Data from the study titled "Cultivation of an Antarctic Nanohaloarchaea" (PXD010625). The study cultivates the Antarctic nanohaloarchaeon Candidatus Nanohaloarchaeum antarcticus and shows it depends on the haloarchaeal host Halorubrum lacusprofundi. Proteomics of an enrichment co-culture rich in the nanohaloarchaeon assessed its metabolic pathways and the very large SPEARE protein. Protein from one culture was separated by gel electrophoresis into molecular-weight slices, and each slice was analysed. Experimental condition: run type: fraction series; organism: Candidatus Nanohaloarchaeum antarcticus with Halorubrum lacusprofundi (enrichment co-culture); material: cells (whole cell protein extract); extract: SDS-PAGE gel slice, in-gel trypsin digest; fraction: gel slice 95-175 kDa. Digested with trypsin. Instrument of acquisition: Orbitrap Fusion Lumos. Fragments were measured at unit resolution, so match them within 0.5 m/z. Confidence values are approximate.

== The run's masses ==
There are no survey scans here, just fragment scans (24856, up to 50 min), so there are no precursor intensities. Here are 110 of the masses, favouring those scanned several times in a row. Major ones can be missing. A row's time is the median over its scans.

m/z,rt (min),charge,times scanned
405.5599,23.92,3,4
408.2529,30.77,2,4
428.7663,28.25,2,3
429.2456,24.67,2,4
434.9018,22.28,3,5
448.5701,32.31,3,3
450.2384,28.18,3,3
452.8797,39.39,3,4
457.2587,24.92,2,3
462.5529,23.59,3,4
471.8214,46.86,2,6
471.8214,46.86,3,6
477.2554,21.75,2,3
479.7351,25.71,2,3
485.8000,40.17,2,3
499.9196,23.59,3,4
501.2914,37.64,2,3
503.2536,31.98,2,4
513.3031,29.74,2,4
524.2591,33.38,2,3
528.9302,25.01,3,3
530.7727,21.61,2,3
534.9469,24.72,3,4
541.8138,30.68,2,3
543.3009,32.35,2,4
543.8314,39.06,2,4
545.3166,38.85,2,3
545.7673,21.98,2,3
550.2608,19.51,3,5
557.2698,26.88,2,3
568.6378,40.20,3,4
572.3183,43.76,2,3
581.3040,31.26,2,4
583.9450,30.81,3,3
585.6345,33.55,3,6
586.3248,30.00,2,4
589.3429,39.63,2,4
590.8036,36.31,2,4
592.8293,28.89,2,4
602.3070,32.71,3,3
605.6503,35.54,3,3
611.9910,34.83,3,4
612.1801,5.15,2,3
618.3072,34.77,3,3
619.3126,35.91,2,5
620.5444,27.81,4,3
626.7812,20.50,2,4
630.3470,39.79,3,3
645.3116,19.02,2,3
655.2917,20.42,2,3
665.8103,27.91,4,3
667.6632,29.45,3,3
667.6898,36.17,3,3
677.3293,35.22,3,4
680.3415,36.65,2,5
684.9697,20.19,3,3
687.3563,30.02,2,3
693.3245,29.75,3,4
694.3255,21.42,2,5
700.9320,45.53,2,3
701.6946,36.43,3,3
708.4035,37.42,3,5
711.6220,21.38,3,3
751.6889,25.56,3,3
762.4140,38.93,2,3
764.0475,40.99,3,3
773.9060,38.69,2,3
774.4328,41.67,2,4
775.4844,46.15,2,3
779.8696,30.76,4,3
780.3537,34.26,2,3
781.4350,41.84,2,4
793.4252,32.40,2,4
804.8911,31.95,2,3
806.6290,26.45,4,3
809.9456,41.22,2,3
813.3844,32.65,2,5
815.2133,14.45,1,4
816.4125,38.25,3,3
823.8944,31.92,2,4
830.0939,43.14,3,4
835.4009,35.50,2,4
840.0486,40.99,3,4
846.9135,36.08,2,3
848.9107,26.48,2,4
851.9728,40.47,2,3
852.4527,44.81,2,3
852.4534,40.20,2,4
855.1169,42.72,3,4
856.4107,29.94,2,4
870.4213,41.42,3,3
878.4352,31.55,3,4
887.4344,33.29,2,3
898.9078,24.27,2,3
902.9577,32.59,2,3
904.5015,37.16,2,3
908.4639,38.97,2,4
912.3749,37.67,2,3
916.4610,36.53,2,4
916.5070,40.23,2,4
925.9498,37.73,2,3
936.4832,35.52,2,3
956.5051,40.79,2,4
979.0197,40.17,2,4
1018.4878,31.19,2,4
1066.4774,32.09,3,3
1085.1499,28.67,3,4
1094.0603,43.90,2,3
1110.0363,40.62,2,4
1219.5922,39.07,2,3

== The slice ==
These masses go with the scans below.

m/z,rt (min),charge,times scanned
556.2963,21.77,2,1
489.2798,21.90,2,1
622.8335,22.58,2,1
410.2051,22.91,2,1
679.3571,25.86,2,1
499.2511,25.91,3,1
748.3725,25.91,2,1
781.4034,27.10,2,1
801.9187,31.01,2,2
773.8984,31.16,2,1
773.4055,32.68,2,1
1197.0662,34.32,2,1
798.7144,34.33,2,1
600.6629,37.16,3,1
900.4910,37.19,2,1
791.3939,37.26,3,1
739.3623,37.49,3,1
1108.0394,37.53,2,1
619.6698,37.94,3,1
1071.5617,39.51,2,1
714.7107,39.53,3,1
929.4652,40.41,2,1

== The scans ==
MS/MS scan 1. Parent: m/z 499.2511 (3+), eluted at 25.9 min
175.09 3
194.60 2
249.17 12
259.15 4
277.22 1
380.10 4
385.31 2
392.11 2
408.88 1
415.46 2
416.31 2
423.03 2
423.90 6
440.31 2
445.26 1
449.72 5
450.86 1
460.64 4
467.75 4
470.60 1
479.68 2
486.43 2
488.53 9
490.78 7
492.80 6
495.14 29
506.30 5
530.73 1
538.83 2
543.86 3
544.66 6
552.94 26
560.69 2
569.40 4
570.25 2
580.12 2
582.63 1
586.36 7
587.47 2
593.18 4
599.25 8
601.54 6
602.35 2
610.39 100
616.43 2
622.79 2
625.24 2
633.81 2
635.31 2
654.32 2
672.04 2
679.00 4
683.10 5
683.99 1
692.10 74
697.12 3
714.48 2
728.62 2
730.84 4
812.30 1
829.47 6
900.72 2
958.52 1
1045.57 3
Matched peaks:
175.09	y1 +R
616.43	y5
423.90	y7²⁺ +TE
488.53	y8²⁺ +E
552.94	y9²⁺ +E
610.39	y10²⁺ +D
692.10	y11²⁺ +Y
385.31	y3-NH3
599.25	y5-NH3
829.47	y7-NH3
259.15	b2-H2O
538.83	b9-H2O²⁺
249.17	a2 or y6³⁺
Peptide: LYDEETETLARR (confidence 99%)

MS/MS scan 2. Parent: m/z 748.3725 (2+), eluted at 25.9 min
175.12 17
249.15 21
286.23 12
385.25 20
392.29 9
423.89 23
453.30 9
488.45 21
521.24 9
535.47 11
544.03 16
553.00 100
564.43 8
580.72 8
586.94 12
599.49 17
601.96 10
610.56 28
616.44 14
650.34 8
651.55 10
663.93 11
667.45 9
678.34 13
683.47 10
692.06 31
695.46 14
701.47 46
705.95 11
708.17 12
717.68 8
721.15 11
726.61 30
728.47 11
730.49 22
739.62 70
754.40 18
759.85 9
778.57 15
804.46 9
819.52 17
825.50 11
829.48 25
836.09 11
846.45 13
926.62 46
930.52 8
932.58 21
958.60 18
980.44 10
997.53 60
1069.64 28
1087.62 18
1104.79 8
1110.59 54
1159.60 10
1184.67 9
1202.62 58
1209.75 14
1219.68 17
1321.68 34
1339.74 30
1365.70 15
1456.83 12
Same neutral mass as scan 1, at another charge and at about the same time. Recurring here: scan 1's y1, y5, y7²⁺, y8²⁺, y9²⁺, y10²⁺ and y11²⁺.
Matched peaks:
175.12	y1 +R
616.44	y5
846.45	y7 +TE
423.89	y7²⁺
488.45	y8²⁺ +E
1104.79	y9 +E
553.00	y9²⁺
1219.68	y10 +D
610.56	y10²⁺
692.06	y11²⁺ +Y
392.29	b3 +LYD
521.24	b4 +E
650.34	b5 +E
1321.68	b11
385.25	y3-NH3
728.47	y6-NH3
829.48	y7-NH3
1087.62	y9-NH3
1365.70	y11-NH3
249.15	a2
739.62	parent-H2O²⁺
Peptide: LYDEETETLARR (confidence 99%)

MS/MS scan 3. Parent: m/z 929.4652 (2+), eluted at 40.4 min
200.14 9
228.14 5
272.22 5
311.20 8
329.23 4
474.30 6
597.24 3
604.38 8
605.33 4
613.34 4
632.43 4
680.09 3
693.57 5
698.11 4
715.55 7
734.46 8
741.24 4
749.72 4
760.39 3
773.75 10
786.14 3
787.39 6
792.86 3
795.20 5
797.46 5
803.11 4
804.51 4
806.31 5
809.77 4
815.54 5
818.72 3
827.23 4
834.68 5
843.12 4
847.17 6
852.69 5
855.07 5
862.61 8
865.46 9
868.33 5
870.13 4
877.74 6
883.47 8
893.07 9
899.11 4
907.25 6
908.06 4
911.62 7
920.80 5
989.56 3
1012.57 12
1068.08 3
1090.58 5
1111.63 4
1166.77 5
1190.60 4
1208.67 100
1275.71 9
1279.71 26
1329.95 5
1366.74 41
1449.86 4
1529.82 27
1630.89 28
Matched peaks:
734.46	y6
865.46	y7 +M
1012.57	y8 +F
1111.63	y9 +V
1208.67	y10 +P
1279.71	y11 +A
1366.74	y12 +S
1529.82	y13 +Y
1630.89	y14 +T
228.14	b2 +NI
329.23	b3 +T
1190.60	y10-H2O
311.20	b3-H2O
632.43	b6-H2O
200.14	a2
Peptide: NITYSAPVFMEMSIVR (confidence 99%)

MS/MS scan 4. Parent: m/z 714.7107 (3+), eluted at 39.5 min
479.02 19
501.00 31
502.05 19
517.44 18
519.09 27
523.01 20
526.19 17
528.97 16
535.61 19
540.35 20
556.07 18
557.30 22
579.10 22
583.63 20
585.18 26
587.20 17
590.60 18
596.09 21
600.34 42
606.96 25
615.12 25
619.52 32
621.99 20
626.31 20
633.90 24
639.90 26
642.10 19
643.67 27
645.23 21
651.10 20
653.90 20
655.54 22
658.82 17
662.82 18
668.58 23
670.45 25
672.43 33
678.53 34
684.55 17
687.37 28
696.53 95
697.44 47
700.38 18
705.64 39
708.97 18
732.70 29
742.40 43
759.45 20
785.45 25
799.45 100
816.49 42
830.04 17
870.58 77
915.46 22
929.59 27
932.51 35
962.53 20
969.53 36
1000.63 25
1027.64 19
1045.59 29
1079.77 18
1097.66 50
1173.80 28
Matched peaks:
742.40	y6
799.45	y7 +G
969.53	y9 +VA
1097.66	y10 +Q
785.45	b9
932.51	b10 +F
1045.59	b11 +I
672.43	b14²⁺ +QVA
870.58	y8 or b18²⁺
708.97	parent-H2O³⁺
Peptide: GIAGESGVNFIQVAGPELLDR (confidence 90%)

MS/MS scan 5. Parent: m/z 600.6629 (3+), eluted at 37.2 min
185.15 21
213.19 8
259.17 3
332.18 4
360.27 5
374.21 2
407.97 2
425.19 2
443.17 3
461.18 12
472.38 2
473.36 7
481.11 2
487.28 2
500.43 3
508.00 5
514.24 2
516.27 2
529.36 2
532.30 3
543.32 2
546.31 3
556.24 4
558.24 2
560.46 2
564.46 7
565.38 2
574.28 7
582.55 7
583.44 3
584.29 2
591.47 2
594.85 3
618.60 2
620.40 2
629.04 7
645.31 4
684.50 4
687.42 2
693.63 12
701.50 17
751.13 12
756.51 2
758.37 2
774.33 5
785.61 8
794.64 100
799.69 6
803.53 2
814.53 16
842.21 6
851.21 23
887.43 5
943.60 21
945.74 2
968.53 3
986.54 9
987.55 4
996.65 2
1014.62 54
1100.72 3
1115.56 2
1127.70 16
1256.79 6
Matched peaks:
360.27	y3 +GKR
473.36	y4 +L
701.50	y6 +VE
814.53	y7 +L
407.97	y7²⁺
943.60	y8 +E
1014.62	y9 +A
508.00	y9²⁺
1127.70	y10 +I
564.46	y10²⁺
1256.79	y11 +E
629.04	y11²⁺
693.63	y12²⁺ +E
751.13	y13²⁺ +D
794.64	y14²⁺ +S
851.21	y15²⁺ +L
213.19	b2 +VL
986.54	b9
968.53	b9-H2O
185.15	a2
645.31	a6
987.55	b9 isotope
Peptide: VLSDEEIAELVELGKR (confidence 99%)

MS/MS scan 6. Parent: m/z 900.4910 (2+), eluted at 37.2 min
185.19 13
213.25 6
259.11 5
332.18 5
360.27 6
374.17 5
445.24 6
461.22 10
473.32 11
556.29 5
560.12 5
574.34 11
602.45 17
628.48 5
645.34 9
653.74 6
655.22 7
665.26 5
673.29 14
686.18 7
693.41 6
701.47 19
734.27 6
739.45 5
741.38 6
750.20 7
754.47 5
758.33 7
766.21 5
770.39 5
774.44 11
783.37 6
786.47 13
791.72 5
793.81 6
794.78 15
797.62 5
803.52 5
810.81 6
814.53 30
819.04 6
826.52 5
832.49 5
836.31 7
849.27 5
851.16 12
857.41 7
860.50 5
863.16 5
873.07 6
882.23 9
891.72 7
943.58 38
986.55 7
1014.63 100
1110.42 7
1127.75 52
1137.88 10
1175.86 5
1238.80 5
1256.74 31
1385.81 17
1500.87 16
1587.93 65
The same neutral mass as scan 5, in a different charge state and at about the same time. The peaks in common include that scan's y7, y8, y9, y10, y11, y12²⁺, y14²⁺ and y15²⁺.
Matched peaks:
360.27	y3 +GKR
473.32	y4 +L
602.45	y5 +E
701.47	y6 +V
814.53	y7 +L
943.58	y8 +E
1014.63	y9 +A
1127.75	y10 +I
1256.74	y11 +E
1385.81	y12 +E
693.41	y12²⁺
1500.87	y13 +D
1587.93	y14 +S
794.78	y14²⁺
851.16	y15²⁺ +L
213.25	b2 +VL
673.29	b6
786.47	b7 +I
857.41	b8 +A
986.55	b9 +E
797.62	y7-NH3
1238.80	y11-H2O
655.22	b6-H2O
185.19	a2
645.34	a6
758.33	a7
891.72	parent-H2O²⁺
Peptide: VLSDEEIAELVELGKR (confidence 99%)

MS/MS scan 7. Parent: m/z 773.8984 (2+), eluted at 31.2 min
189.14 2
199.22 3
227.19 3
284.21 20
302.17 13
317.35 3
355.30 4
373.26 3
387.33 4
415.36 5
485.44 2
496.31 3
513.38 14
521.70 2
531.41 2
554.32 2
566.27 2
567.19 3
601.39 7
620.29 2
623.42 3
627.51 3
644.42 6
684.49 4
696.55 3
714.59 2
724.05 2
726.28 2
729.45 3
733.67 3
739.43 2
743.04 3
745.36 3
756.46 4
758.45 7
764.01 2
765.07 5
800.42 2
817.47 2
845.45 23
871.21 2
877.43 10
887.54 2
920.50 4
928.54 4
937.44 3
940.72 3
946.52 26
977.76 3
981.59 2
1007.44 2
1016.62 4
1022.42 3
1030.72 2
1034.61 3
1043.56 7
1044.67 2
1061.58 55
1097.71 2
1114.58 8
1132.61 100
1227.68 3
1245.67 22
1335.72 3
Matched peaks:
317.35	y3 +AAR
513.38	y5 +PV
644.42	y6 +M
758.45	y7 +N
845.45	y8 +S
946.52	y9 +T
1061.58	y10 +N(+0.98)
531.41	y10²⁺
1132.61	y11 +A
1245.67	y12 +I
623.42	y12²⁺
189.14	b2 +TS
302.17	b3 +L
415.36	b4 +I
601.39	b6 +AN(+0.98)
1034.61	b10
496.31	y5-NH3
928.54	y9-H2O
1043.56	y10-H2O
1227.68	y12-H2O
284.21	b3-H2O
684.49	b7-H2O
1016.62	b10-H2O
387.33	a4
1114.58	b11-NH3 or y11-H2O
765.07	parent-H2O²⁺
1044.67	y10-H2O isotope
Peptide: TSLIAN(+0.98)TSNMPVAAR (confidence 99%)

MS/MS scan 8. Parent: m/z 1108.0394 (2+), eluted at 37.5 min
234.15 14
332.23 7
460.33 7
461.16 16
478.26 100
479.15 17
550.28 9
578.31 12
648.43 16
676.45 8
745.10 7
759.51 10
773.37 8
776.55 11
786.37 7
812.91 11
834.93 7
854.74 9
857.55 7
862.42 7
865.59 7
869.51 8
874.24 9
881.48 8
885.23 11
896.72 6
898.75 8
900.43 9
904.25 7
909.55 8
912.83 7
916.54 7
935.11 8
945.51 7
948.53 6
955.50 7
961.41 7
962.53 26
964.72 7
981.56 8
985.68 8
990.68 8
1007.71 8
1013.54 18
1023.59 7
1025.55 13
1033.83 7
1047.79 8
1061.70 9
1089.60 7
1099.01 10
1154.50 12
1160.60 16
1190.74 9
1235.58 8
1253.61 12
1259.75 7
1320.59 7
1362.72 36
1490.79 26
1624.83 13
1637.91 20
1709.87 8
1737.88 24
Matched peaks:
234.15	y2 +SK
478.26	y4 +PF
648.43	y6 +GI
776.55	y7 +Q
962.53	y8 +W
1061.70	y9 +V
1190.74	y10 +E
1362.72	y12 +GD
1490.79	y13 +K
1637.91	y14 +F
578.31	b5
1025.55	b9
1154.50	b10 +E
1253.61	b11 +V
1624.83	b14 +WQG
812.91	b14²⁺
1737.88	b15 +I
460.33	y4-H2O
759.51	y7-NH3
945.51	y8-NH3
461.16	b4-H2O
1235.58	b11-H2O
550.28	a5
1709.87	a15
1099.01	parent-H2O²⁺
Peptide: EYADVFKGDEVWQGIPFSK (confidence 99%)

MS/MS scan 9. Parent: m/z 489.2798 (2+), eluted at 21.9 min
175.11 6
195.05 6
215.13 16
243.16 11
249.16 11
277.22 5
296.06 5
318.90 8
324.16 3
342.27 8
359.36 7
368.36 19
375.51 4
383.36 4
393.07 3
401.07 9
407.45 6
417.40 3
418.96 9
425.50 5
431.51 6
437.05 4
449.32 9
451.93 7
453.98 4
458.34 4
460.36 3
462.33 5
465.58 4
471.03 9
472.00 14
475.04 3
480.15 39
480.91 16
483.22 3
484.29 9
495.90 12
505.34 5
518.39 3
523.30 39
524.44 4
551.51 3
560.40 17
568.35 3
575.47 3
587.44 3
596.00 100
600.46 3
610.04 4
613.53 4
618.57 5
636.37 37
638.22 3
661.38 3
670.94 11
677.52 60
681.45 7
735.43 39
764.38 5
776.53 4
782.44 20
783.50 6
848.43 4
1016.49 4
Matched peaks: none
Peptide: none found

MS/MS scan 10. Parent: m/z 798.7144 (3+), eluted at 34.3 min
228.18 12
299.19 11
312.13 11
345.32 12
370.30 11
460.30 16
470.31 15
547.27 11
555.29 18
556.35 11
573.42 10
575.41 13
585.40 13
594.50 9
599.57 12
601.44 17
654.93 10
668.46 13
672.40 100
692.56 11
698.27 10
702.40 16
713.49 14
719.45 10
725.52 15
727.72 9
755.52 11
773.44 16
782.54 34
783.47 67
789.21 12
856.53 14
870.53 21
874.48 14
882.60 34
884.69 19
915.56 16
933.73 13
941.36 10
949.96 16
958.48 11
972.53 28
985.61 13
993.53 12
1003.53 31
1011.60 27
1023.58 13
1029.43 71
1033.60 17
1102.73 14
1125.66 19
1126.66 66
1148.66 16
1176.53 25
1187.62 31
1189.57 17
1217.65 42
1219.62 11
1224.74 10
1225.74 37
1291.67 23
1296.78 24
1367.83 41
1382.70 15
Matched peaks:
345.32	y3 +VAR
460.30	y4 +D
575.41	y5 +D
672.40	y6 +P
915.56	y8 +DQ
972.53	y9 +G
1029.43	y10 +G
1176.53	y11 +F
1291.67	y12 +D
601.44	b6
702.40	b7 +T
773.44	b8 +A
874.48	b9 +T
1003.53	b10 +E
1102.73	b11 +V
1217.65	b12 +D
228.18	y2-H2O
755.52	b8-H2O
856.53	b9-H2O
985.61	b10-H2O
958.48	b19-H2O²⁺
573.42	a6
Peptide: APLVGYTATEVDFGGDQPDDVAR via the M+1 peak (confidence 99%)

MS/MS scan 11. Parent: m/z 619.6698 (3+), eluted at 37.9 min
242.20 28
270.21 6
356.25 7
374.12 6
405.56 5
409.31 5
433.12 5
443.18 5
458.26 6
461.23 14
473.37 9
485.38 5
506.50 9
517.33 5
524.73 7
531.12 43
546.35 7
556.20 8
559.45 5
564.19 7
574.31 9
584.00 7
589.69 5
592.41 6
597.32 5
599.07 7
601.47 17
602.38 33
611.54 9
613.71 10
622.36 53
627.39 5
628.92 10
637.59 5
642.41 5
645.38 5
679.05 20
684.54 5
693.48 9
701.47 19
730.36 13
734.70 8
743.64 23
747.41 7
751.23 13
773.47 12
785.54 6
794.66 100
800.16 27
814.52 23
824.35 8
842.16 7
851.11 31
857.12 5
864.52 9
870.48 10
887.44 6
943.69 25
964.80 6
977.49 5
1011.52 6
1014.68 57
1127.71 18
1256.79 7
Against scan 6, the neutral mass is about 57.02 Da heavier. Recurring here: scan 6's y6, y7, y8, y9, y10, y11, y14²⁺ and y15²⁺. Moved by the same mass: that scan's b2 to 270.21, b6 to 730.36.
Matched peaks:
473.37	y4
602.38	y5 +E
701.47	y6 +V
814.52	y7 +L
943.69	y8 +E
1014.68	y9 +A
1127.71	y10 +I
1256.79	y11 +E
628.92	y11²⁺
751.23	y13²⁺ +DE
794.66	y14²⁺ +S
851.11	y15²⁺ +L
270.21	b2 +(+57.02)-VL
730.36	b6
785.54	y14-H2O²⁺
242.20	a2
613.71	parent-H2O³⁺
Peptide: (+57.02)-VLSDEEIAELVELGKR (confidence 85%)

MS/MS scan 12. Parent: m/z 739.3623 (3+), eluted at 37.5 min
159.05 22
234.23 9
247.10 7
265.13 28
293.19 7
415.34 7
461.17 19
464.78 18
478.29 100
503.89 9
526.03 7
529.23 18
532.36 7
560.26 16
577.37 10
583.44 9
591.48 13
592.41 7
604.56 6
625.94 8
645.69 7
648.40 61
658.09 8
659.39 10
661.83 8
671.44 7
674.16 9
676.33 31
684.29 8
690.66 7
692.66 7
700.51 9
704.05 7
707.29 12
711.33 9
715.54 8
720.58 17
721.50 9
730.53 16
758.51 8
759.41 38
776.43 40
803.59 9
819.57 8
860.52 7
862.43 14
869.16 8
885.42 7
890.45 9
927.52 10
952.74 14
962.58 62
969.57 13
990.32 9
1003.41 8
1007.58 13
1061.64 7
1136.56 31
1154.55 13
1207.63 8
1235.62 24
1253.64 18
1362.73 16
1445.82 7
Matched peaks:
234.23	y2 +SK
478.29	y4 +PF
591.48	y5 +I
648.40	y6 +G
776.43	y7 +Q
962.58	y8 +W
1061.64	y9 +V
1362.73	y12 +GDE
819.57	y14²⁺ +FK
869.16	y15²⁺ +V
293.19	b2 +EY
1154.55	b10
1253.64	b11 +V
720.58	b12²⁺ +W
758.51	y7-H2O
759.41	y7-NH3
461.17	b4-H2O
560.26	b5-H2O
707.29	b6-H2O
1007.58	b9-H2O
1136.56	b10-H2O
1235.62	b11-H2O
711.33	b12-H2O²⁺
265.13	a2
159.05	Imm-W
Peptide: EYADVFKGDEVWQGIPFSK via the M+1 peak (confidence 99%)

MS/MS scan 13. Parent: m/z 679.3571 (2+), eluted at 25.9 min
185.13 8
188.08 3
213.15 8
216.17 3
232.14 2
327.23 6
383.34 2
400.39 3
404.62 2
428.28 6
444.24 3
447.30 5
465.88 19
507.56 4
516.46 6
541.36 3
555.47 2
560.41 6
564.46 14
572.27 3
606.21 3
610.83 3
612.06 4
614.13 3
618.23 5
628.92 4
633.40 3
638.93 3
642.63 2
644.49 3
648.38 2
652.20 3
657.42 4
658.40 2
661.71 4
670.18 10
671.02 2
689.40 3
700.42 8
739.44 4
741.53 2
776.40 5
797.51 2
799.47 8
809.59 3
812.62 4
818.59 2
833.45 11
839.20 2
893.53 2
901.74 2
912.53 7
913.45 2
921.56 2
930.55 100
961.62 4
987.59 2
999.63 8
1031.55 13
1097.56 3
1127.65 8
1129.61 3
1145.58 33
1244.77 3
Matched peaks:
447.30	y4
560.41	y5 +I
689.40	y6 +E
776.40	y7 +S
833.45	y8 +G
930.55	y9 +P
465.88	y9²⁺
1031.55	y10 +T
1145.58	y11 +N
1244.77	y12 +V
213.15	b2 +IV
327.23	b3 +N
428.28	b4 +T
912.53	y9-H2O
1127.65	y11-H2O
893.53	b9-H2O
185.13	a2
400.39	a4
564.46	y11-H2O²⁺ or b6-H2O
670.18	parent-H2O²⁺
Peptide: IVNTPGSEITGNR (confidence 99%)

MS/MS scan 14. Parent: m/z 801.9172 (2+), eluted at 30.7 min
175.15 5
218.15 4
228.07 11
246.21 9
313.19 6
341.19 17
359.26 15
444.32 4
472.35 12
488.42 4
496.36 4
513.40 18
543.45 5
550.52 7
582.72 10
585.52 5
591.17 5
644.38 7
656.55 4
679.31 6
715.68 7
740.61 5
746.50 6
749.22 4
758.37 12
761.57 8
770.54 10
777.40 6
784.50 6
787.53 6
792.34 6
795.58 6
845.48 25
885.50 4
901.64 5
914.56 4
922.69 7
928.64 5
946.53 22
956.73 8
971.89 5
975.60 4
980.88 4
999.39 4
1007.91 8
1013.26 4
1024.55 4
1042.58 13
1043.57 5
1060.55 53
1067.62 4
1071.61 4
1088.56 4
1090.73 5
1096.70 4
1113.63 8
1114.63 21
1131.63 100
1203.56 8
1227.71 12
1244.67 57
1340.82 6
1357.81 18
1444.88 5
Compared with scan 7, the neutral mass is about 56.04 Da heavier. Recurring here: scan 7's y5, y6 and y9.
Matched peaks:
175.15	y1 +R
513.40	y5
644.38	y6 +M
946.53	y9 +TSN
1060.55	y10 +N
1131.63	y11 +A
1244.67	y12 +I
1357.81	y13 +L
1444.88	y14 +S
359.26	b3 +(+57.02)-TSL
472.35	b4 +I
543.45	b5 +A
496.36	y5-NH3
928.64	y9-H2O
1042.58	y10-H2O
1113.63	y11-H2O
1114.63	y11-NH3
1227.71	y12-NH3
228.07	b2-H2O
341.19	b3-H2O
218.15	a2
444.32	a4
246.21	y2 or b2
758.37	y7 or b7
845.48	y8 or b8
Peptide: (+57.02)-TSLIANTSNMPVAAR (confidence 80%)

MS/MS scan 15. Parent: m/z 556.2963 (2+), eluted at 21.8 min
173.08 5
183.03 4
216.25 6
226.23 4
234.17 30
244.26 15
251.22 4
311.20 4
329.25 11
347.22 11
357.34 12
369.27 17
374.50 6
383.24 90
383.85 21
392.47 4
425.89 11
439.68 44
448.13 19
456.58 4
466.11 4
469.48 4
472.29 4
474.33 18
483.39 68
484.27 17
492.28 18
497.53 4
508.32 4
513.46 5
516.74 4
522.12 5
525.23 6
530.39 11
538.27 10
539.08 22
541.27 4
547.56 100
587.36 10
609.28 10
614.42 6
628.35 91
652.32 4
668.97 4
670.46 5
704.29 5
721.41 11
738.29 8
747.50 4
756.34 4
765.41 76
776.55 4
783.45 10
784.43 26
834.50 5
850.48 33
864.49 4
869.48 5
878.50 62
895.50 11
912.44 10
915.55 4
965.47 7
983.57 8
Matched peaks:
234.17	y2 +SK
347.22	y3 +I
783.45	y7
513.46	b5
628.35	b6 +D
765.41	b7 +H
878.50	b8 +I
439.68	b8²⁺
965.47	b9 +S
483.39	b9²⁺
216.25	y2-H2O
311.20	b3-H2O
747.50	b7-H2O
329.25	b3 or y3-H2O
383.24	b4-NH3 or b7²⁺
547.56	parent-H2O²⁺
Peptide: RGDALDHISK (confidence 98%)

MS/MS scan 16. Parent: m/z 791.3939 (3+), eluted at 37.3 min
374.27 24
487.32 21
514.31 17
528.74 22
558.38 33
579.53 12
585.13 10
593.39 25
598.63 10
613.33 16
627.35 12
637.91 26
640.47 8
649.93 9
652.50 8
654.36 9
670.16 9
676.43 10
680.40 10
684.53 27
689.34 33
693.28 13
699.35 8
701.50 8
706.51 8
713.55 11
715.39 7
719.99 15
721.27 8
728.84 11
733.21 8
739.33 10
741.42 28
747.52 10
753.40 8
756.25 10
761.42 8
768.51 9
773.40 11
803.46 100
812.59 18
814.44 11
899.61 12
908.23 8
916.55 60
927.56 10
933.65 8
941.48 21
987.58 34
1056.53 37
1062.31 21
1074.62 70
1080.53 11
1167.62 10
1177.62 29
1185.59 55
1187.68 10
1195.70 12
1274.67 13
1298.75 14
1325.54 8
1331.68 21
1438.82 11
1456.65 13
Matched peaks:
374.27	y4
487.32	y5 +L
558.38	y6 +A
689.34	y7 +M
803.46	y8 +N
916.55	y9 +I
987.58	y10 +A
1074.62	y11 +S
1187.68	y12 +L
699.35	y20³⁺
514.31	b5
613.33	b6 +V
741.42	b7 +Q
812.59	b8 +A
941.48	b9 +E
1056.53	b10 +D
1185.59	b11 +E
593.39	b11²⁺
1456.65	b14 +LSA
728.84	b14²⁺
908.23	b17²⁺ +INM
684.53	b13-H2O²⁺
719.99	b14-H2O²⁺
528.74	b10²⁺ or y11-H2O²⁺
649.93	b12²⁺ or y13-H2O²⁺
693.28	b13²⁺ or y20-H2O³⁺
1298.75	b12 or y13-H2O
Peptide: YGGHVVQAEDELSAINMALGAAR (confidence 99%)

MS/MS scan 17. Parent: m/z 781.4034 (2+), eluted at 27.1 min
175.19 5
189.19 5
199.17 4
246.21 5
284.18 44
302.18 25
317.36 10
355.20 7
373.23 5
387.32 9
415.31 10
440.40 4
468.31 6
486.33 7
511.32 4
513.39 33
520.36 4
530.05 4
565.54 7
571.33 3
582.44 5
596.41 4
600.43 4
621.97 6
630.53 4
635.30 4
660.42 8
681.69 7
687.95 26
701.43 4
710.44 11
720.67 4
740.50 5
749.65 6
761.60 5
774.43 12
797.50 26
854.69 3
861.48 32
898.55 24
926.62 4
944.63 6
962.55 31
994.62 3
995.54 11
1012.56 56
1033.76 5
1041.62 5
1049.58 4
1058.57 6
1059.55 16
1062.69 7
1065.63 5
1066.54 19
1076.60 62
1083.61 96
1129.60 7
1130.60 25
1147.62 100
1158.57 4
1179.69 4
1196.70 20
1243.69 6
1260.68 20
Relative to scan 7, this peptide measures about 15.01 Da heavier. Shared peaks include that scan's b2, b3, b4, y3 and y5. Moved by the same mass: that scan's b10 to 1049.58, y10 to 1076.60, y11 to 1147.62, y12 to 1260.68.
Matched peaks:
175.19	y1 +R
246.21	y2 +A
317.36	y3 +A
513.39	y5 +PV
660.42	y6 +M(+15.99)
774.43	y7 +N
861.48	y8 +S
962.55	y9 +T
1076.60	y10 +N
1147.62	y11 +A
1260.68	y12 +I
189.19	b2 +TS
302.18	b3 +L
415.31	b4 +I
486.33	b5 +A
600.43	b6 +N
701.43	b7 +T
1049.58	b10 +SNM(+15.99)
944.63	y9-H2O
1058.57	y10-H2O
1059.55	y10-NH3
1130.60	y11-NH3
1243.69	y12-NH3
284.18	b3-H2O
468.31	b5-H2O
582.44	b6-H2O
387.32	a4
Peptide: TSLIANTSNM(+15.99)PVAAR (confidence 99%)

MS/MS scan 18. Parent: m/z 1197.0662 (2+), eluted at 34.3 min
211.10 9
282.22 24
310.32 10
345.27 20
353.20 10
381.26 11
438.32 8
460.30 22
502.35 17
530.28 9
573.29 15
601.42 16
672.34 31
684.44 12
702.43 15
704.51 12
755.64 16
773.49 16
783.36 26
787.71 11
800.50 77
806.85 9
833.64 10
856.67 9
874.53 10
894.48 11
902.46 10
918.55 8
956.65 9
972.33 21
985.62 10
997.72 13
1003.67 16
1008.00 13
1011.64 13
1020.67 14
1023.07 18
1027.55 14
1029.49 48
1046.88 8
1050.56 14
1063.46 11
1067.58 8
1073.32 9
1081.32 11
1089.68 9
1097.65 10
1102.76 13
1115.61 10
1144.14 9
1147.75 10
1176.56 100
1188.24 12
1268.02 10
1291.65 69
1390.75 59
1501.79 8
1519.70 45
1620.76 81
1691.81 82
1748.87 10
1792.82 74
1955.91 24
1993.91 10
Matched peaks:
345.27	y3 +VAR
460.30	y4 +D
672.34	y6 +PD
800.50	y7 +Q
1029.49	y10 +GGD
1176.56	y11 +F
1291.65	y12 +D
1390.75	y13 +V
1519.70	y14 +E
1620.76	y15 +T
1691.81	y16 +A
1792.82	y17 +T
1955.91	y18 +Y
282.22	b3 +APL
381.26	b4 +V
438.32	b5 +G
601.42	b6 +Y
702.43	b7 +T
773.49	b8 +A
874.53	b9 +T
1003.67	b10 +E
1102.76	b11 +V
783.36	y7-NH3
1501.79	y14-H2O
684.44	b7-H2O
985.62	b10-H2O
573.29	a6
1188.24	parent-H2O²⁺
Peptide: APLVGYTATEVDFGGDQPDDVAR (confidence 99%)

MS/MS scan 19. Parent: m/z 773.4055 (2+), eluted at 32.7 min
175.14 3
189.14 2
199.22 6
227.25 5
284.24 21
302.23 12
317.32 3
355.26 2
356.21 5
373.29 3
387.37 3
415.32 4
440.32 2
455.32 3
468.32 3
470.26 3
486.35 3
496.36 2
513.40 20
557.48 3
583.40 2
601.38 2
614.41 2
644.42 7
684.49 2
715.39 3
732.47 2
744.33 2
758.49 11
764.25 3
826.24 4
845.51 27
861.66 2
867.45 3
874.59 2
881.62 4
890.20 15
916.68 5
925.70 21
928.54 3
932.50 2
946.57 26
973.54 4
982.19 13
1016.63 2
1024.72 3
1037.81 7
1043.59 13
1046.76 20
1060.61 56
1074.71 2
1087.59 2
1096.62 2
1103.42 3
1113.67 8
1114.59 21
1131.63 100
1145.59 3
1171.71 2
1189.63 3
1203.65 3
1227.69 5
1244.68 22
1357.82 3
Compared with scan 7, the neutral mass is about 0.99 Da lighter. Recurring here: that scan's b3, b4, y3, y5, y6, y7, y8 and y9.
Matched peaks:
175.14	y1 +R
317.32	y3 +AA
513.40	y5 +PV
644.42	y6 +M
758.49	y7 +N
845.51	y8 +S
946.57	y9 +T
1060.61	y10 +N
1131.63	y11 +A
1244.68	y12 +I
1357.82	y13 +L
189.14	b2 +TS
302.23	b3 +L
415.32	b4 +I
486.35	b5 +A
496.36	y5-NH3
928.54	y9-H2O
1043.59	y10-NH3
1114.59	y11-NH3
1227.69	y12-NH3
284.24	b3-H2O
468.32	b5-H2O
583.40	b6-NH3
684.49	b7-NH3
1016.63	b10-NH3
387.37	a4
1113.67	b11-NH3 or y11-H2O
Peptide: TSLIANTSNMPVAAR (confidence 99%)

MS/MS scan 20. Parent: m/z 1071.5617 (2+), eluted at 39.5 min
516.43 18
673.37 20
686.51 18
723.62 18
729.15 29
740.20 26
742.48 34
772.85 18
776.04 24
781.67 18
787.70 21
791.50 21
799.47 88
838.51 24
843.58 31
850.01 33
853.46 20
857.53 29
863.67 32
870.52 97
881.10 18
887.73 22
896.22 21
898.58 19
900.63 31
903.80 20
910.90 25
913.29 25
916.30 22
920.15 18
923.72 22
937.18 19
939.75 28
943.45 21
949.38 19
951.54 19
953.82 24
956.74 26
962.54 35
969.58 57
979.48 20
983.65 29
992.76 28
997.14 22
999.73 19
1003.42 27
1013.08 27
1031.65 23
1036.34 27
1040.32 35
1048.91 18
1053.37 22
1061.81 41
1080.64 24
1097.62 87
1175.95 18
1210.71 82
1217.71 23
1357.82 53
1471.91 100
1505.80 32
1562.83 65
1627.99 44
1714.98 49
Same neutral mass as scan 4, at another charge and at about the same time. Shared peaks include scan 4's y6, y7, y9 and y10.
Matched peaks:
516.43	y4
742.48	y6 +PE
799.47	y7 +G
870.52	y8 +A
969.58	y9 +V
1097.62	y10 +Q
1210.71	y11 +I
1357.82	y12 +F
1471.91	y13 +N
1627.99	y15 +GV
1714.98	y16 +S
853.46	y8-NH3
1080.64	y10-NH3
Peptide: GIAGESGVNFIQVAGPELLDR (confidence 99%)

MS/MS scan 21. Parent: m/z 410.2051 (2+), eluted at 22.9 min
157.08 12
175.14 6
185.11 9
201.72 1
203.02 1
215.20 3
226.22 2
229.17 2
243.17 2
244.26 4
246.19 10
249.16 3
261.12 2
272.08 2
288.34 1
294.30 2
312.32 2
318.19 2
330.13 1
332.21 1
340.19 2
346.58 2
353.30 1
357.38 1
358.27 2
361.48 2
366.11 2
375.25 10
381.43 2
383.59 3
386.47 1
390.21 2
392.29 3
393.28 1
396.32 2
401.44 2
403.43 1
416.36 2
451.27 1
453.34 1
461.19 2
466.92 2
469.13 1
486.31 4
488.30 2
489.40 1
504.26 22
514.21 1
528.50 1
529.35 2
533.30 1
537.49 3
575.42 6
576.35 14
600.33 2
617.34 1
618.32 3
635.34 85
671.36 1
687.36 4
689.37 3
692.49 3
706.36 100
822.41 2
Matched peaks:
175.14	y1 +R
246.19	y2 +A
375.25	y3 +E
504.26	y4 +E
635.34	y5 +M
318.19	y5²⁺
706.36	y6 +A
185.11	b2 +IA
486.31	y4-H2O
618.32	y5-NH3
689.37	y6-NH3
157.08	a2 or y1-H2O
401.44	parent-H2O²⁺
Peptide: IAMEEAR (confidence 99%)

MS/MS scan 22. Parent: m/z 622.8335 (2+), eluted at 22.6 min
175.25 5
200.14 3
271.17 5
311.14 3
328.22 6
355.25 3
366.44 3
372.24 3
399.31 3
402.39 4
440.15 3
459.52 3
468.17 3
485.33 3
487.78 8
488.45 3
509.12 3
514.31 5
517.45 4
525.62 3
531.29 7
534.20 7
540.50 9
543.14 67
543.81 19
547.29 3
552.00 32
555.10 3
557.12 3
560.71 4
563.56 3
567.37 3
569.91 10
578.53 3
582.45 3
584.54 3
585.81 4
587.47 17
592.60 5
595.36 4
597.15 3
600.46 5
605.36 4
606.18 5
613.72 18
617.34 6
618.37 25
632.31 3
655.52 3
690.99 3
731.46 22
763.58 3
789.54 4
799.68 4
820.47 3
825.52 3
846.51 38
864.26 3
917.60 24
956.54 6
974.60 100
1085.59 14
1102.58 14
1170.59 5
Matched peaks:
175.25	y1 +R
402.39	y3 +VK
531.29	y4 +E
618.37	y5 +S
731.46	y6 +L
846.51	y7 +D
917.60	y8 +A
974.60	y9 +G
487.78	y9²⁺
1102.58	y10 +Q
552.00	y10²⁺
587.47	y11²⁺ +A
271.17	b3 +AAQ
328.22	b4 +G
399.31	b5 +A
600.46	y5-H2O
956.54	y9-H2O
1085.59	y10-NH3
311.14	b4-NH3
613.72	parent-H2O²⁺
Peptide: AAQGADLSEVKR (confidence 99%)

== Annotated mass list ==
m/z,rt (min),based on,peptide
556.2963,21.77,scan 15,RGDALDHISK
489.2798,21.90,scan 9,unassigned
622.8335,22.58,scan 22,AAQGADLSEVKR
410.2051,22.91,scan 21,IAMEEAR
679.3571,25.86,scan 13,IVNTPGSEITGNR
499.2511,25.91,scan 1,LYDEETETLARR
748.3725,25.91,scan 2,LYDEETETLARR
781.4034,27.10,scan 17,TSLIANTSNM(+15.99)PVAAR
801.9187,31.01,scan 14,(+57.02)-TSLIANTSNMPVAAR (uncertain)
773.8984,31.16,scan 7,TSLIAN(+0.98)TSNMPVAAR
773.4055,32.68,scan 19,TSLIANTSNMPVAAR
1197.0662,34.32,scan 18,APLVGYTATEVDFGGDQPDDVAR
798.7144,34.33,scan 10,APLVGYTATEVDFGGDQPDDVAR via the M+1 peak
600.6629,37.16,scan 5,VLSDEEIAELVELGKR
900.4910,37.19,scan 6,VLSDEEIAELVELGKR
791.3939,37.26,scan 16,YGGHVVQAEDELSAINMALGAAR
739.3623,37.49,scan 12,EYADVFKGDEVWQGIPFSK via the M+1 peak
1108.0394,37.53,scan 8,EYADVFKGDEVWQGIPFSK
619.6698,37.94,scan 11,(+57.02)-VLSDEEIAELVELGKR
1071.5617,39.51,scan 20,GIAGESGVNFIQVAGPELLDR
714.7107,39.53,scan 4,GIAGESGVNFIQVAGPELLDR
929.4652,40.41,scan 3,NITYSAPVFMEMSIVR